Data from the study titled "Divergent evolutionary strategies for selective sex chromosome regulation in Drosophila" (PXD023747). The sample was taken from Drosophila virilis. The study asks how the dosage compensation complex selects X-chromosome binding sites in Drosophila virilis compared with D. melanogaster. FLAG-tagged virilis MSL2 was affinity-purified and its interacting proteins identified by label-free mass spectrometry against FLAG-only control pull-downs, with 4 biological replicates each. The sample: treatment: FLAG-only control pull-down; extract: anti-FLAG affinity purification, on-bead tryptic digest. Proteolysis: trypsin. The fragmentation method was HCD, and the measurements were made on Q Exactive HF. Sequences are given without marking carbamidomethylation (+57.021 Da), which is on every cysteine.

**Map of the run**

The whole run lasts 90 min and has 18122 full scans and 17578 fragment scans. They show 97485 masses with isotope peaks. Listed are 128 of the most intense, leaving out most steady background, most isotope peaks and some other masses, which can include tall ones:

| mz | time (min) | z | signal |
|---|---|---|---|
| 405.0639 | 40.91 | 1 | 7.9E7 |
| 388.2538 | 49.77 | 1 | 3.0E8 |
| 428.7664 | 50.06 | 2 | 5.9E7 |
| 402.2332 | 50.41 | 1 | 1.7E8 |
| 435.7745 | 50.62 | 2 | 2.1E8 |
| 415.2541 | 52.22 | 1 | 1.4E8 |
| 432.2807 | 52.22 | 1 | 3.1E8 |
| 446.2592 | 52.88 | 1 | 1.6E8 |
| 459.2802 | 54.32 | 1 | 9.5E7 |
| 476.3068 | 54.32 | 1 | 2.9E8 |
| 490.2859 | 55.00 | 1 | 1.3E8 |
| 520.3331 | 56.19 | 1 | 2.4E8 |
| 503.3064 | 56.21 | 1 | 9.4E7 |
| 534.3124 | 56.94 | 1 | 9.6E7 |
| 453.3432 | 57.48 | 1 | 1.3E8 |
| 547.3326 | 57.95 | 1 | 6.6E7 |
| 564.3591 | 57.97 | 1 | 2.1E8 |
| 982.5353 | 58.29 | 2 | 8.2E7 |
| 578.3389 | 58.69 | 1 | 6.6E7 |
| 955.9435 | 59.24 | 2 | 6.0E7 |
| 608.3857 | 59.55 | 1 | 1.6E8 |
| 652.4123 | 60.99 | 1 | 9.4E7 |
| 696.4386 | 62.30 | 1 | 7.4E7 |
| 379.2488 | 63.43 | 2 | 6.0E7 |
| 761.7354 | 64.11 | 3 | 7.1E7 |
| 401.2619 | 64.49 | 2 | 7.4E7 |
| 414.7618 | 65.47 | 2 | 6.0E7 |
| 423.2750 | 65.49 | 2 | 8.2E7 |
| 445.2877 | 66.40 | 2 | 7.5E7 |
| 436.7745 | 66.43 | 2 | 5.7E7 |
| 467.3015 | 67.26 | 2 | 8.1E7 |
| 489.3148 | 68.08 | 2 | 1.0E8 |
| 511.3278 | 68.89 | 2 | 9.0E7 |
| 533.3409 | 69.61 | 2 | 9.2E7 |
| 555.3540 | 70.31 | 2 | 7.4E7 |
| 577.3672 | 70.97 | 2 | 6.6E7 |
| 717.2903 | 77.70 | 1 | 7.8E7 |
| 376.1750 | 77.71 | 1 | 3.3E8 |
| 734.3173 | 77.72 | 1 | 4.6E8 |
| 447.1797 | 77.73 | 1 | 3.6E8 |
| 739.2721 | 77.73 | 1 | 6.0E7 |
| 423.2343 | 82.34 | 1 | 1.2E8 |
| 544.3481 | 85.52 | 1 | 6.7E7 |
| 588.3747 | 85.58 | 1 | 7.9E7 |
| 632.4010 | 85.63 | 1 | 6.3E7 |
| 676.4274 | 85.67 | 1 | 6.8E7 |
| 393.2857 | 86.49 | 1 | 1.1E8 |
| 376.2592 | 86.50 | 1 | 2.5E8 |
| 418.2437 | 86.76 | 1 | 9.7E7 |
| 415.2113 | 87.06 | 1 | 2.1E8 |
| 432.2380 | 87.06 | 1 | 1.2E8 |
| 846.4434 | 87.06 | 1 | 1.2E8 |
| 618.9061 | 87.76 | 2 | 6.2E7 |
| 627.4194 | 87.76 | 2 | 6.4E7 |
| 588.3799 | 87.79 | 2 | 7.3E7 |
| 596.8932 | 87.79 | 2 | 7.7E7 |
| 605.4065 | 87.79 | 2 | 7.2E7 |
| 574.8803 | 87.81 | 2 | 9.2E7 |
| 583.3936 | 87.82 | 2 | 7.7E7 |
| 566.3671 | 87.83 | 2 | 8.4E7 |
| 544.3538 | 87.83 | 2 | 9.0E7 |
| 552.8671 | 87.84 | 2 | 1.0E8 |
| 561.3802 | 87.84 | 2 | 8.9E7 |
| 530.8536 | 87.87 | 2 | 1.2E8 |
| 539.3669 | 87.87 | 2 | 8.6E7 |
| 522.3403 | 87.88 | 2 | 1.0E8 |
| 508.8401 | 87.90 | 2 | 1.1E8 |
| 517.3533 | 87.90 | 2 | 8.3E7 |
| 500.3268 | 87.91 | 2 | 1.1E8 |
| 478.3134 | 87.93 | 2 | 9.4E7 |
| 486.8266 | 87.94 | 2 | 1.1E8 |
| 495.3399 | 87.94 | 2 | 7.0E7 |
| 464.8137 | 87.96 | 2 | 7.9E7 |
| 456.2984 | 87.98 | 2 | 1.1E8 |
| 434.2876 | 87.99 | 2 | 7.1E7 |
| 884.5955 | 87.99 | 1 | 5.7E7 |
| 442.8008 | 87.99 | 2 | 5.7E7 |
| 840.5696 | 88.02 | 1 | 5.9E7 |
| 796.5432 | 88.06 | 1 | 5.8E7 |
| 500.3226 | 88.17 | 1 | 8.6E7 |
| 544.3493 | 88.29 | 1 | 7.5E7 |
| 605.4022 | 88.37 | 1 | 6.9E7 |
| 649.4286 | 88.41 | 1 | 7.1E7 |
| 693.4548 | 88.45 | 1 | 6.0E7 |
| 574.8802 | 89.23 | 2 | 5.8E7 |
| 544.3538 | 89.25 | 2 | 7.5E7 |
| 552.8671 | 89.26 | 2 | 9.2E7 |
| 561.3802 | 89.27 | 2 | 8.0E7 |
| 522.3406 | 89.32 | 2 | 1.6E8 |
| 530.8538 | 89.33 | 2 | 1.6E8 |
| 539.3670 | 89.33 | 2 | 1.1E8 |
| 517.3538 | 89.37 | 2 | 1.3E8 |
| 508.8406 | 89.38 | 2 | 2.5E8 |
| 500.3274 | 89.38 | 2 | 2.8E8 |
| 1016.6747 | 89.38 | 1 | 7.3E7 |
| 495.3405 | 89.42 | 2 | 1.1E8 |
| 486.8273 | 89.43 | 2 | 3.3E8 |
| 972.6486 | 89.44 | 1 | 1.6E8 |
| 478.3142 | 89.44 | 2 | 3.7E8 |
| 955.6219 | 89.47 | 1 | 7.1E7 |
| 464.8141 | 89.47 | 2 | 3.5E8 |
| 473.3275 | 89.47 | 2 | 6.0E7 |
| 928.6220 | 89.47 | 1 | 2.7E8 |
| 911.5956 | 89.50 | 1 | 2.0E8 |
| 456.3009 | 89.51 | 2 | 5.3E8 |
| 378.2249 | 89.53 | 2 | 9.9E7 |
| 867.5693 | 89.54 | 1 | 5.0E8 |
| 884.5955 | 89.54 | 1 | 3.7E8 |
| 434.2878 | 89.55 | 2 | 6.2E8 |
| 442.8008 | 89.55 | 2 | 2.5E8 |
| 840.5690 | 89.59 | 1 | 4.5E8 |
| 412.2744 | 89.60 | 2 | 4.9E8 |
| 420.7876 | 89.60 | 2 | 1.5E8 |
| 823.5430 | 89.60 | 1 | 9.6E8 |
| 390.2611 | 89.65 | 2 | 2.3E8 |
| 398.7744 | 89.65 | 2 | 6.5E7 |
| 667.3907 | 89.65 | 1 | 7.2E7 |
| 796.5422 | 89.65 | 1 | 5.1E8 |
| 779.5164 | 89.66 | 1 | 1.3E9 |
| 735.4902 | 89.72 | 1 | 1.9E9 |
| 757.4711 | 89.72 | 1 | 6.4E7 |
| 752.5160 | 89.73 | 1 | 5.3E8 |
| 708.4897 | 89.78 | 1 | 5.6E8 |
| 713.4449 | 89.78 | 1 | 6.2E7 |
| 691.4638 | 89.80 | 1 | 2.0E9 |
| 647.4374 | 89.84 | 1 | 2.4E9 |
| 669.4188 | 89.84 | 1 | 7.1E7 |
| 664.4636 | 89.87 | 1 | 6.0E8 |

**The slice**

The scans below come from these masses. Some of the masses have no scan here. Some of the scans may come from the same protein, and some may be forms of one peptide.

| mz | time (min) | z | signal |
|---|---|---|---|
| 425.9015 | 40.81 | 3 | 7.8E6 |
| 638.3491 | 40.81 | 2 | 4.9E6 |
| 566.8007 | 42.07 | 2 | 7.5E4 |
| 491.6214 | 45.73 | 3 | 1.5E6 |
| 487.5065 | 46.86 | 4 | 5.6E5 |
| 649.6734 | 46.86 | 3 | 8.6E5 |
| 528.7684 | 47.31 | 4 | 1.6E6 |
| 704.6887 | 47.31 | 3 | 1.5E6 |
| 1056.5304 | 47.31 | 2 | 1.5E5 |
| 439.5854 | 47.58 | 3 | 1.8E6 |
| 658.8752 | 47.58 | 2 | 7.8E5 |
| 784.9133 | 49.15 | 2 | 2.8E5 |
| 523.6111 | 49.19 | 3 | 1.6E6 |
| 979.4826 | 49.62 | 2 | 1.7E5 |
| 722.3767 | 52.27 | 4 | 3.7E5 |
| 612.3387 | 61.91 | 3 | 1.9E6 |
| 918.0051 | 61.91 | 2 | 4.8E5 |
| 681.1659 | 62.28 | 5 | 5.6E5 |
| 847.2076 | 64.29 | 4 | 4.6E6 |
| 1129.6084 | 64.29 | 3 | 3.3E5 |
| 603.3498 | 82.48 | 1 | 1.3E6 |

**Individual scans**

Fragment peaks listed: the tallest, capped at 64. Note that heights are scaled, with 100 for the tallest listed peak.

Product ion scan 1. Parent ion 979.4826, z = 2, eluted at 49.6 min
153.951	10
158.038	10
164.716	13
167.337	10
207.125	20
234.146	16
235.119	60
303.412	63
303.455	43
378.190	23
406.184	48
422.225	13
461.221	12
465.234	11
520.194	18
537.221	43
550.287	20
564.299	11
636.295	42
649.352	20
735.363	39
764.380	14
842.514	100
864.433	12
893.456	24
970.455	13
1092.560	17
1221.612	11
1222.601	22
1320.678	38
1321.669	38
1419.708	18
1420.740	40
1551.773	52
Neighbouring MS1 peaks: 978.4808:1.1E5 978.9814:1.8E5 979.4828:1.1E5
Possible identities:
#1 GNPHMVVETQVDVQSTSK selected as M+2 - 0.98
From: Exosome complex component 10 homolog (Dvir\GJ23053, B4M173)
Assignments: y2 at 234.146, a4 at 378.190, b4 at 406.184, y4 at 422.225, b5-NH3 at 520.194, b5 at 537.221, y5 at 550.287, internal-PHMVV at 564.299, b6 at 636.295, y6 at 649.352, b7 at 735.363, y7 at 764.380, y10 at 1092.560, y11 at 1221.612, y12 at 1320.678

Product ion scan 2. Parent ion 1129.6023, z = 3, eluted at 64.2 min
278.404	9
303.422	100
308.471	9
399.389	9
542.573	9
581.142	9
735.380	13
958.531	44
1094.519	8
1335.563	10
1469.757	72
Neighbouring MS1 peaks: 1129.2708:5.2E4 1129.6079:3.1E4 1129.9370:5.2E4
Possible identities:
#1 LFTAQNIMRPQIQFKVPVDNSAQNPFKPR selected as M+2 - 0.40
#2 LFTAQN[+0.9840]IMRPQIQFKVPVDNSAQNPFKPR selected as M+1 - 0.10
From: Exosome complex component 10 homolog (Dvir\GJ23053, B4M173), if the peptide is right
Assignments, assuming the first: y13^2 at 735.380, b16^2 at 958.531, y13 at 1469.757

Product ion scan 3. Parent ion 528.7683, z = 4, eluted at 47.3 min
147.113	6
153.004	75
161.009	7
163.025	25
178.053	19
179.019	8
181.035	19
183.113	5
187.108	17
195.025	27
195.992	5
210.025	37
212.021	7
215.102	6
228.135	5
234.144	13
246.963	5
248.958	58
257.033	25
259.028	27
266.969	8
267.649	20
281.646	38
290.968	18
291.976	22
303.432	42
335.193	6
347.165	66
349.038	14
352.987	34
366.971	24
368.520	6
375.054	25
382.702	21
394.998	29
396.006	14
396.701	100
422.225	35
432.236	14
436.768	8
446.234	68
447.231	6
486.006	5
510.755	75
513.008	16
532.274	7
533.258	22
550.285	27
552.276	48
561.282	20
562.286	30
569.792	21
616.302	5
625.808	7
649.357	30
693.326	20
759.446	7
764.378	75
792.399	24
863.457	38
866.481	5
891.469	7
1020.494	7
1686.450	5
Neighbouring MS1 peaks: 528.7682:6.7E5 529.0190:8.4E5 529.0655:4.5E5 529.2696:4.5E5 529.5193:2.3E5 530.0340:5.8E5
Possible identities:
#1 RGNPHMVVETQVDVQSTSK - 0.99
From: Exosome complex component 10 homolog (Dvir\GJ23053, B4M173)
Assignments: y1 at 147.113, internal-VD-CO at 187.108, internal-VD at 215.102, internal-QV at 228.135, y2 at 234.144, b5^2 at 281.646, y3 at 335.193, b6^2 at 347.165, b7^2 at 396.701, y4 at 422.225, y8^2 at 432.236, b8^2 at 446.234, b9^2 at 510.755, y5-H2O at 532.274, y5-NH3 at 533.258, y5 at 550.285, b10-H2O^2 at 552.276, b10^2 at 561.282, b5 at 562.286, b11-H2O^2 at 616.302, y6 at 649.357, b6 at 693.326, y7 at 764.378, b7 at 792.399, y8 at 863.457, b8 at 891.469, b9 at 1020.494

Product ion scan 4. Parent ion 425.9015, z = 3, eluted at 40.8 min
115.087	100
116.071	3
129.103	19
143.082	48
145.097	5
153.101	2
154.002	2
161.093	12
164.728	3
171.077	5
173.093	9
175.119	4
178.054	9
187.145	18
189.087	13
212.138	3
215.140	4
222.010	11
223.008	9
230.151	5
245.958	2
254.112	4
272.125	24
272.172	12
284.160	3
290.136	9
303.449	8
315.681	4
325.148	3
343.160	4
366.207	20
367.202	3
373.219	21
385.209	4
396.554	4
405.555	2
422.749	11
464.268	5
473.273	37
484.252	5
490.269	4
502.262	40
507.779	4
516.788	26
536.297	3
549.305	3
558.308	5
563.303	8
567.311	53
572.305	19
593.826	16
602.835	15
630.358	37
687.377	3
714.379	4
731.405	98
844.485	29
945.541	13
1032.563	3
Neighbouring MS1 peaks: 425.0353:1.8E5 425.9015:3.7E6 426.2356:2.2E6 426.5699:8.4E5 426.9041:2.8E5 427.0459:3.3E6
Possible identities:
#1 AATSTITKETPR - 0.99
From: Exosome complex component 10 homolog (Dvir\GJ23053, B4M173)
Assignments: a2 at 115.087, b2 at 143.082, internal-AT-CO at 145.097, internal-TS-CO at 161.093, internal-TS-H2O at 171.077, internal-AT at 173.093, y1 at 175.119, internal-TI-CO at 187.145, internal-TS at 189.087, internal-TK-H2O at 212.138, internal-TI at 215.140, internal-TK at 230.151, internal-TST-H2O at 272.125, y2 at 272.172, internal-TST at 290.136, y5^2 at 315.681, y6^2 at 366.207, y3 at 373.219, y7^2 at 422.749, y8-H2O^2 at 464.268, y8^2 at 473.273, y4-H2O at 484.252, y4 at 502.262, y9-H2O^2 at 507.779, y9^2 at 516.788, y10-H2O^2 at 558.308, y10^2 at 567.311, y11-H2O^2 at 593.826, y11^2 at 602.835, y5 at 630.358, y6-NH3 at 714.379, y6 at 731.405, y7 at 844.485, y8 at 945.541, y9 at 1032.563

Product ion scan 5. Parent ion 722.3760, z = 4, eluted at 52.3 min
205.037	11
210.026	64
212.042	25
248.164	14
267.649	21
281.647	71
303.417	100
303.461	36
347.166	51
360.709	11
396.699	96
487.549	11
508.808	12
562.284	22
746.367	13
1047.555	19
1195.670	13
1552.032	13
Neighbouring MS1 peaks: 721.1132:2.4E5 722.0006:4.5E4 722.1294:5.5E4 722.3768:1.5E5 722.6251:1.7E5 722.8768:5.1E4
Possible identities:
#1 RGNPHMVVETQVDVQSTSKAATSTITK selected as M+1 - 0.60
From: Exosome complex component 10 homolog (Dvir\GJ23053, B4M173), if the peptide is right
Assignments: y2 at 248.164, b5^2 at 281.647, b6^2 at 347.166, b7^2 at 396.699, b5 at 562.284, y20^2 at 1047.555, y12 at 1195.670

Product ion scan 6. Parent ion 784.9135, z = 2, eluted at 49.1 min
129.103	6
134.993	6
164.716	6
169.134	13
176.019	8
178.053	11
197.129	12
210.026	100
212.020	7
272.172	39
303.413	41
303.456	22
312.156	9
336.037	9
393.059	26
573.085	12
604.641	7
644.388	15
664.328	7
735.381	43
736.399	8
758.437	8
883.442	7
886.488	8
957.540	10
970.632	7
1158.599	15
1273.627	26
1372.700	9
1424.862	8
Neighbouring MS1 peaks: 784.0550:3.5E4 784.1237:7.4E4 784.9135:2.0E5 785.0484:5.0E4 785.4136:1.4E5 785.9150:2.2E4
Possible identities:
#1 VPVDNSAQNPFKPR - 0.99
From: Exosome complex component 10 homolog (Dvir\GJ23053, B4M173)
Assignments: a2 at 169.134, b2 at 197.129, y2 at 272.172, internal-PVD at 312.156, y5 at 644.388, y13^2 at 735.381, y6 at 758.437, y7 at 886.488, y8 at 957.540, y10 at 1158.599, y11 at 1273.627, y12 at 1372.700

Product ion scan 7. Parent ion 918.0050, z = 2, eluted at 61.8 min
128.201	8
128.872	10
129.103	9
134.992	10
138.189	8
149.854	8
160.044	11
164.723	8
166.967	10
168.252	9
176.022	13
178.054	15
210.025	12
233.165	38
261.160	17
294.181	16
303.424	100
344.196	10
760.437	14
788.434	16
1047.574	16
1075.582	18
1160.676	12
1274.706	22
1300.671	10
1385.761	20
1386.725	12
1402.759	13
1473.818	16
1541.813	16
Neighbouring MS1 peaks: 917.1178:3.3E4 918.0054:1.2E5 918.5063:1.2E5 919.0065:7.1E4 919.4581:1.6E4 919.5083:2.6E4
Possible identities:
#1 LFTAQNIMRPQIQFK - 0.99
From: Exosome complex component 10 homolog (Dvir\GJ23053, B4M173)
Assignments: y1-H2O at 129.103, a2 at 233.165, b2 at 261.160, y2 at 294.181, b3-H2O at 344.196, y6 at 760.437, b7 at 788.434, y8 at 1047.574, b9 at 1075.582, y9 at 1160.676, y10 at 1274.706, b11 at 1300.671, y11-NH3 at 1385.761, y11 at 1402.759, y12 at 1473.818, b13 at 1541.813

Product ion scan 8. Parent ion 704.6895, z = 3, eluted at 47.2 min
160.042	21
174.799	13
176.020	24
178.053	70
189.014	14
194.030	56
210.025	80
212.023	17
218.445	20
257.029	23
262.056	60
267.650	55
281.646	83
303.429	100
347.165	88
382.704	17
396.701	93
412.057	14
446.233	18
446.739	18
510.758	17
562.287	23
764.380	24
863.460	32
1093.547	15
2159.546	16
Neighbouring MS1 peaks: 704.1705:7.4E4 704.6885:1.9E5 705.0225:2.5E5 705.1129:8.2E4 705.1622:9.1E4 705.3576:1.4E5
The same neutral mass as scan 3, in a different charge state and at about the same time. The peaks in common include that scan's b5, b5^2, b6^2, b7^2, b8^2, b9^2, y7 and y8.
Possible identities:
#1 RGNPHMVVETQVDVQSTSK - 0.90
From: Exosome complex component 10 homolog (Dvir\GJ23053, B4M173)
Assignments: b5^2 at 281.646, b6^2 at 347.165, b7^2 at 396.701, b8^2 at 446.233, b8^2+i at 446.739, b9^2 at 510.758, b5 at 562.287, y7 at 764.380, y8 at 863.460

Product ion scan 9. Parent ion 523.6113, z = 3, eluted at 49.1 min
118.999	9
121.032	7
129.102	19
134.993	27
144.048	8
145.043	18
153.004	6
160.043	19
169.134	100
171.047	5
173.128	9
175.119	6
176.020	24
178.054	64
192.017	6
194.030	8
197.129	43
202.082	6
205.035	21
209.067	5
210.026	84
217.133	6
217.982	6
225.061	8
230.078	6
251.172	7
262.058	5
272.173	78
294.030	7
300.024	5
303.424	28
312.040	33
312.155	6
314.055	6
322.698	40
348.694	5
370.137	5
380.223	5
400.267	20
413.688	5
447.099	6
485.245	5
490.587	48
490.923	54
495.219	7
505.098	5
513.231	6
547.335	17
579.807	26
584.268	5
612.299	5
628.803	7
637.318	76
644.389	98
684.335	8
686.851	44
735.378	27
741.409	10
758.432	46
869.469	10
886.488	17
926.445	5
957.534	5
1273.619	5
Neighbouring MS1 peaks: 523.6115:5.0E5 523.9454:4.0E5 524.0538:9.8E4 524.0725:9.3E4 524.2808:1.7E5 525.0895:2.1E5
The same neutral mass as scan 6, in a different charge state and at about the same time. The peaks in common include scan 6's b2, y2, y5, y6, y7, y8, y11 and y13^2.
Possible identities:
#1 VPVDNSAQNPFKPR - 0.99
From: Exosome complex component 10 homolog (Dvir\GJ23053, B4M173)
Assignments: a2 at 169.134, y1 at 175.119, b2 at 197.129, internal-NS at 202.082, internal-DN at 230.078, y2 at 272.173, internal-PVD at 312.155, y5^2 at 322.698, y3 at 400.267, y13^3 at 490.587, y13^3+i at 490.923, internal-PVDNS at 513.231, y4 at 547.335, y10^2 at 579.807, internal-PVDNSA at 584.268, b6 at 612.299, y11-NH3^2 at 628.803, y11^2 at 637.318, y5 at 644.389, y12^2 at 686.851, y13^2 at 735.378, y6-NH3 at 741.409, y6 at 758.432, y7-NH3 at 869.469, y7 at 886.488, y8 at 957.534, y11 at 1273.619

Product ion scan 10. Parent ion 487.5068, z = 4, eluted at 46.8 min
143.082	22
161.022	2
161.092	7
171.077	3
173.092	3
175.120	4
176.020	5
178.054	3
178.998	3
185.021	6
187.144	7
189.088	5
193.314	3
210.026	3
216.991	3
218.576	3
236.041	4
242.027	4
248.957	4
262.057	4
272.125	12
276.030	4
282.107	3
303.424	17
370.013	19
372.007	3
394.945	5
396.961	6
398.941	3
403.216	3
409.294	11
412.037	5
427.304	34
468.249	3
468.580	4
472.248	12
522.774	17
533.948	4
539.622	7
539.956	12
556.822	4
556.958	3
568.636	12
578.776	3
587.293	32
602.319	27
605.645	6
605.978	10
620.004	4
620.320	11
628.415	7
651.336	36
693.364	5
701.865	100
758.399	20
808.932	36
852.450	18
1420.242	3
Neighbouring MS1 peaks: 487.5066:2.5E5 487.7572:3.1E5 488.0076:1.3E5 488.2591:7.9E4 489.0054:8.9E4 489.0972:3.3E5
Compared with scan 4, this peptide measures about 671.32 Da heavier. The peaks in common include scan 4's b2 and y1. Moved by the same mass, divided by the ion's charge: scan 4's y5^2 to 651.336 (y11^2 here), y6^2 to 701.865 (y12^2 here), y7^2 to 758.399 (y13^2 here), y8^2 to 808.932 (y14^2 here), y9^2 to 852.450 (y15^2 here).
Possible identities:
#1 AATSTITKETPRAGSWNR - 0.99
From: Exosome complex component 10 homolog (Dvir\GJ23053, B4M173)
Assignments: b2 at 143.082, internal-TS-CO at 161.092, internal-TS-H2O at 171.077, internal-AT at 173.092, y1 at 175.120, internal-TS at 189.088, y12^3 at 468.249, y12^3+i at 468.580, y8^2 at 472.248, y9^2 at 522.774, y14^3 at 539.622, y14^3+i at 539.956, y15^3 at 568.636, y10-NH3^2 at 578.776, y10^2 at 587.293, y16^3 at 602.319, y11^2 at 651.336, b14^2 at 693.364, y12^2 at 701.865, y13^2 at 758.399, y14^2 at 808.932, y15^2 at 852.450

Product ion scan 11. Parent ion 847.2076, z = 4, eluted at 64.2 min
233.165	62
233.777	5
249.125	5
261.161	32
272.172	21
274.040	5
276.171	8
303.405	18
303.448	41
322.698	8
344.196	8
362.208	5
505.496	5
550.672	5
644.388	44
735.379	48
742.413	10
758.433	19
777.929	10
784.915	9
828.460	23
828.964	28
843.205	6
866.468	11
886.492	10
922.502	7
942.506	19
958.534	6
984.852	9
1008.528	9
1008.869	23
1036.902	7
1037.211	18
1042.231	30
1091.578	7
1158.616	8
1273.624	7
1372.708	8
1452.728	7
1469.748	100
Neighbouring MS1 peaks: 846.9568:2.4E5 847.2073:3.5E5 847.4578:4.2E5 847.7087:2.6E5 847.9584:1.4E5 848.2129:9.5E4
Possible identities:
#1 LFTAQNIMRPQIQFKVPVDNSAQNPFKPR selected as M+1 - 0.99
From: Exosome complex component 10 homolog (Dvir\GJ23053, B4M173)
Assignments: a2 at 233.165, internal-FT at 249.125, b2 at 261.161, y2 at 272.172, internal-FK at 276.171, y5^2 at 322.698, b3-H2O at 344.196, b3 at 362.208, y5 at 644.388, y13^2 at 735.379, y6 at 758.433, y14^2 at 784.915, y22^3 at 866.468, y7 at 886.492, y16^2 at 922.502, b16^2 at 958.534, y25^3 at 984.852, y26^3 at 1008.528, y26^3+i at 1008.869, y27^3 at 1042.231, y10 at 1158.616, y11 at 1273.624, y12 at 1372.708, y13-NH3 at 1452.728, y13 at 1469.748

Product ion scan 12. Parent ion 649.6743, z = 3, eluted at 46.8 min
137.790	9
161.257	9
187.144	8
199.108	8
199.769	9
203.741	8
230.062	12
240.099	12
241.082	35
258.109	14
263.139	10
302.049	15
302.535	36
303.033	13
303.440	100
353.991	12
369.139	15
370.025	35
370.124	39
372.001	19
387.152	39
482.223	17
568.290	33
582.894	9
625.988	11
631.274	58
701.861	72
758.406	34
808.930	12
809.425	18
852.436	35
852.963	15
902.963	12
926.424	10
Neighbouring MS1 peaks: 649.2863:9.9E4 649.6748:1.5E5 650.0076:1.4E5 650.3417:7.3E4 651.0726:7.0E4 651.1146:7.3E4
The same neutral mass as scan 10, at another charge and at about the same time. Recurring here: scan 10's y12^2, y13^2, y14^2 and y15^2.
Possible identities:
#1 AATSTITKETPRAGSWNR - 0.90
From: Exosome complex component 10 homolog (Dvir\GJ23053, B4M173)
Assignments: y17^3 at 625.988, y12^2 at 701.861, y13^2 at 758.406, y14^2 at 808.930, y14^2+i at 809.425, y15^2 at 852.436, y16^2 at 902.963

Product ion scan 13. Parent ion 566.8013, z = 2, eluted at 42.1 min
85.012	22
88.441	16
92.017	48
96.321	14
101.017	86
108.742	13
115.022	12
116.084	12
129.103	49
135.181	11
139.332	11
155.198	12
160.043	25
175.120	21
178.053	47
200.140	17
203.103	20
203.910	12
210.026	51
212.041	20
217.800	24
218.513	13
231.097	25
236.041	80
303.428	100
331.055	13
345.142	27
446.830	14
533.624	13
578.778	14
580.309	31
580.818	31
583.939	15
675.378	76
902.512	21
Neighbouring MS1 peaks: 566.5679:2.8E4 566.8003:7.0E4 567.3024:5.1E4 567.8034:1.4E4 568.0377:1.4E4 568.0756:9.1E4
Possible identities:
#1 TENISGDIKR - 0.60
From: Exosome complex component 10 homolog (Dvir\GJ23053, B4M173), if the peptide is right
Assignments: y1 at 175.120, a2 at 203.103, b2 at 231.097, b3 at 345.142, y6 at 675.378, y8 at 902.512

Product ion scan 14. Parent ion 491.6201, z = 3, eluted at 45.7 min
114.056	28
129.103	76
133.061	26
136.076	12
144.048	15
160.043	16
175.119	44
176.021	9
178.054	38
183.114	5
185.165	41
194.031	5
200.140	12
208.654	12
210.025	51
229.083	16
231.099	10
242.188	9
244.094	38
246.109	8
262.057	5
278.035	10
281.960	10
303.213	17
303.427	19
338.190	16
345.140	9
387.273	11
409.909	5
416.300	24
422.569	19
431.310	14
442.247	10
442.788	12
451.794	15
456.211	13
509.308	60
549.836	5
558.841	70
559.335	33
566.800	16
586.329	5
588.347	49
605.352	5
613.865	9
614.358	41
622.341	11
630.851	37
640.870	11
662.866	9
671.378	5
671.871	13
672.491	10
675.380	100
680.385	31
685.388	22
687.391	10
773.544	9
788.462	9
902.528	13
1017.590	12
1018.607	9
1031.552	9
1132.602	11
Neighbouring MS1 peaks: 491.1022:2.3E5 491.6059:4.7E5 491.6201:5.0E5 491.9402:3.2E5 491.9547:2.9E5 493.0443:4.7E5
Possible identities:
#1 VLKTENISGDIKR - 0.99
From: Exosome complex component 10 homolog (Dvir\GJ23053, B4M173)
Assignments: y1 at 175.119, a2 at 185.165, y3-NH3^2 at 200.140, y3^2 at 208.654, y2 at 303.213, y6^2 at 338.190, internal-TEN at 345.140, y3 at 416.300, y10^2 at 566.800, y5 at 588.347, y11-NH3^2 at 622.341, y11^2 at 630.851, b12-H2O^2 at 640.870, y6 at 675.380, b6 at 685.388, y12^2 at 687.391, y7 at 788.462, y9 at 1031.552, y10 at 1132.602

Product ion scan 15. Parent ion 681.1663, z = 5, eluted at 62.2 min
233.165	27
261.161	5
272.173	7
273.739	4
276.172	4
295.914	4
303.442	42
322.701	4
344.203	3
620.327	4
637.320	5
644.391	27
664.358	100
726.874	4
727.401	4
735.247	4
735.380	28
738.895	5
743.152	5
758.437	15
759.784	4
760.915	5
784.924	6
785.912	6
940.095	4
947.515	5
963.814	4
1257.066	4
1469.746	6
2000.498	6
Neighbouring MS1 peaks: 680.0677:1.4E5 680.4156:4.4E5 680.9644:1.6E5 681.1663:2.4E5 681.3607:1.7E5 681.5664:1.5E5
Possible identities:
#1 LFTAQNIM[+15.9949]RPQIQFKVPVDNSAQNPFKPR selected as M+1 - 0.85
From: Exosome complex component 10 homolog (Dvir\GJ23053, B4M173)
Assignments: a2 at 233.165, b2 at 261.161, y2 at 272.173, internal-FK at 276.172, y5^2 at 322.701, b3-H2O at 344.203, y11^2 at 637.320, y5 at 644.391, y13-NH3^2 at 726.874, y13^2 at 735.380, y6 at 758.437, y14^2 at 784.924, y24^3 at 947.515, y13 at 1469.746

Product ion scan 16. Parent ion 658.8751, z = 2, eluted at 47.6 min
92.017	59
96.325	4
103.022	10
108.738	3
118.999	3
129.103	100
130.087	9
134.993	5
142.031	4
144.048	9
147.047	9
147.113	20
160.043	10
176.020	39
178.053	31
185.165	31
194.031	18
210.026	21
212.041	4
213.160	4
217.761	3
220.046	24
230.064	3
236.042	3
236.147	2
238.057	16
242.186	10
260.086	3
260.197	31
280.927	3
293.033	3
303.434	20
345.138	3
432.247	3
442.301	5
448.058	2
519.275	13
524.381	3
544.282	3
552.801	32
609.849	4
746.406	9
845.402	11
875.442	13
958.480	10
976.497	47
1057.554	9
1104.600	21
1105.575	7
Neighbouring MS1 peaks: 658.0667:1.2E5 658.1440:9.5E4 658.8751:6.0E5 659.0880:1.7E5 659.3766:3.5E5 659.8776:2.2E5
Against scan 14, this peptide measures about 156.10 Da lighter. Shifted by that mass: that scan's y2 to 147.113 (y1 here), y3 to 260.197 (y2 here), y5 to 432.247 (y4 here), y6 to 519.275 (y5 here), y9 to 875.442 (y8 here).
Possible identities:
#1 VLKTENISGDIK - 0.99
From: Exosome complex component 10 homolog (Dvir\GJ23053, B4M173)
Assignments: y1-H2O at 129.103, y1-NH3 at 130.087, y1 at 147.113, a2 at 185.165, b2 at 213.160, y2-H2O at 242.186, internal-SGD at 260.086, y2 at 260.197, internal-TEN at 345.138, y4 at 432.247, b4 at 442.301, y5 at 519.275, y10-NH3^2 at 544.282, y10^2 at 552.801, y7 at 746.406, y8 at 875.442, y9-H2O at 958.480, y9 at 976.497, b10 at 1057.554, y10 at 1104.600

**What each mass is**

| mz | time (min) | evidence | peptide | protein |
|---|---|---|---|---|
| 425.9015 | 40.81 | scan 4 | AATSTITKETPR | Exosome complex component 10 homolog (B4M173) |
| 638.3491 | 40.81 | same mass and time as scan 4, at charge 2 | AATSTITKETPR | Exosome complex component 10 homolog (B4M173) |
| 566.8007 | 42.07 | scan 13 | TENISGDIKR (uncertain) | Exosome complex component 10 homolog (B4M173), if the peptide is right |
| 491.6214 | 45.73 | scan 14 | VLKTENISGDIKR | Exosome complex component 10 homolog (B4M173) |
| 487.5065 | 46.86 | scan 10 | AATSTITKETPRAGSWNR | Exosome complex component 10 homolog (B4M173) |
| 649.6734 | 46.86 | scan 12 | AATSTITKETPRAGSWNR | Exosome complex component 10 homolog (B4M173) |
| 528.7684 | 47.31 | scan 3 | RGNPHMVVETQVDVQSTSK | Exosome complex component 10 homolog (B4M173) |
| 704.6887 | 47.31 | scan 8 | RGNPHMVVETQVDVQSTSK | Exosome complex component 10 homolog (B4M173) |
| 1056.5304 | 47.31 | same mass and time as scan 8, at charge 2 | RGNPHMVVETQVDVQSTSK | Exosome complex component 10 homolog (B4M173) |
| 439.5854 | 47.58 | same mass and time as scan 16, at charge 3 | VLKTENISGDIK | Exosome complex component 10 homolog (B4M173) |
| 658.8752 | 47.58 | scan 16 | VLKTENISGDIK | Exosome complex component 10 homolog (B4M173) |
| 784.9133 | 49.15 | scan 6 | VPVDNSAQNPFKPR | Exosome complex component 10 homolog (B4M173) |
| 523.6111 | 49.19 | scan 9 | VPVDNSAQNPFKPR | Exosome complex component 10 homolog (B4M173) |
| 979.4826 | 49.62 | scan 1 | GNPHMVVETQVDVQSTSK selected as M+2 | Exosome complex component 10 homolog (B4M173) |
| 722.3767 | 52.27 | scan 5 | RGNPHMVVETQVDVQSTSKAATSTITK selected as M+1 (uncertain) | Exosome complex component 10 homolog (B4M173), if the peptide is right |
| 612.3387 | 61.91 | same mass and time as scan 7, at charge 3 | LFTAQNIMRPQIQFK | Exosome complex component 10 homolog (B4M173) |
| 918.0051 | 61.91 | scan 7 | LFTAQNIMRPQIQFK | Exosome complex component 10 homolog (B4M173) |
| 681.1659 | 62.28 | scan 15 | LFTAQNIM[+15.9949]RPQIQFKVPVDNSAQNPFKPR selected as M+1 | Exosome complex component 10 homolog (B4M173) |
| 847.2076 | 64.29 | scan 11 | LFTAQNIMRPQIQFKVPVDNSAQNPFKPR selected as M+1 | Exosome complex component 10 homolog (B4M173) |
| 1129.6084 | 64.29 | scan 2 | LFTAQNIMRPQIQFKVPVDNSAQNPFKPR selected as M+2 (only a guess) | Exosome complex component 10 homolog (B4M173), if the peptide is right |
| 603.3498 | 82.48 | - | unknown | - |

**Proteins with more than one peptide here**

- Scans 1, 3, 4, 6, 7, 8, 9, 10, 11, 12, 14, 15 and 16: 9 peptides of Exosome complex component 10 homolog (Dvir\GJ23053, B4M173). These scans cover residues 88-100, 133-169 and 186-214 of its 904 residues. Scans 2, 5 and 13 may belong here too.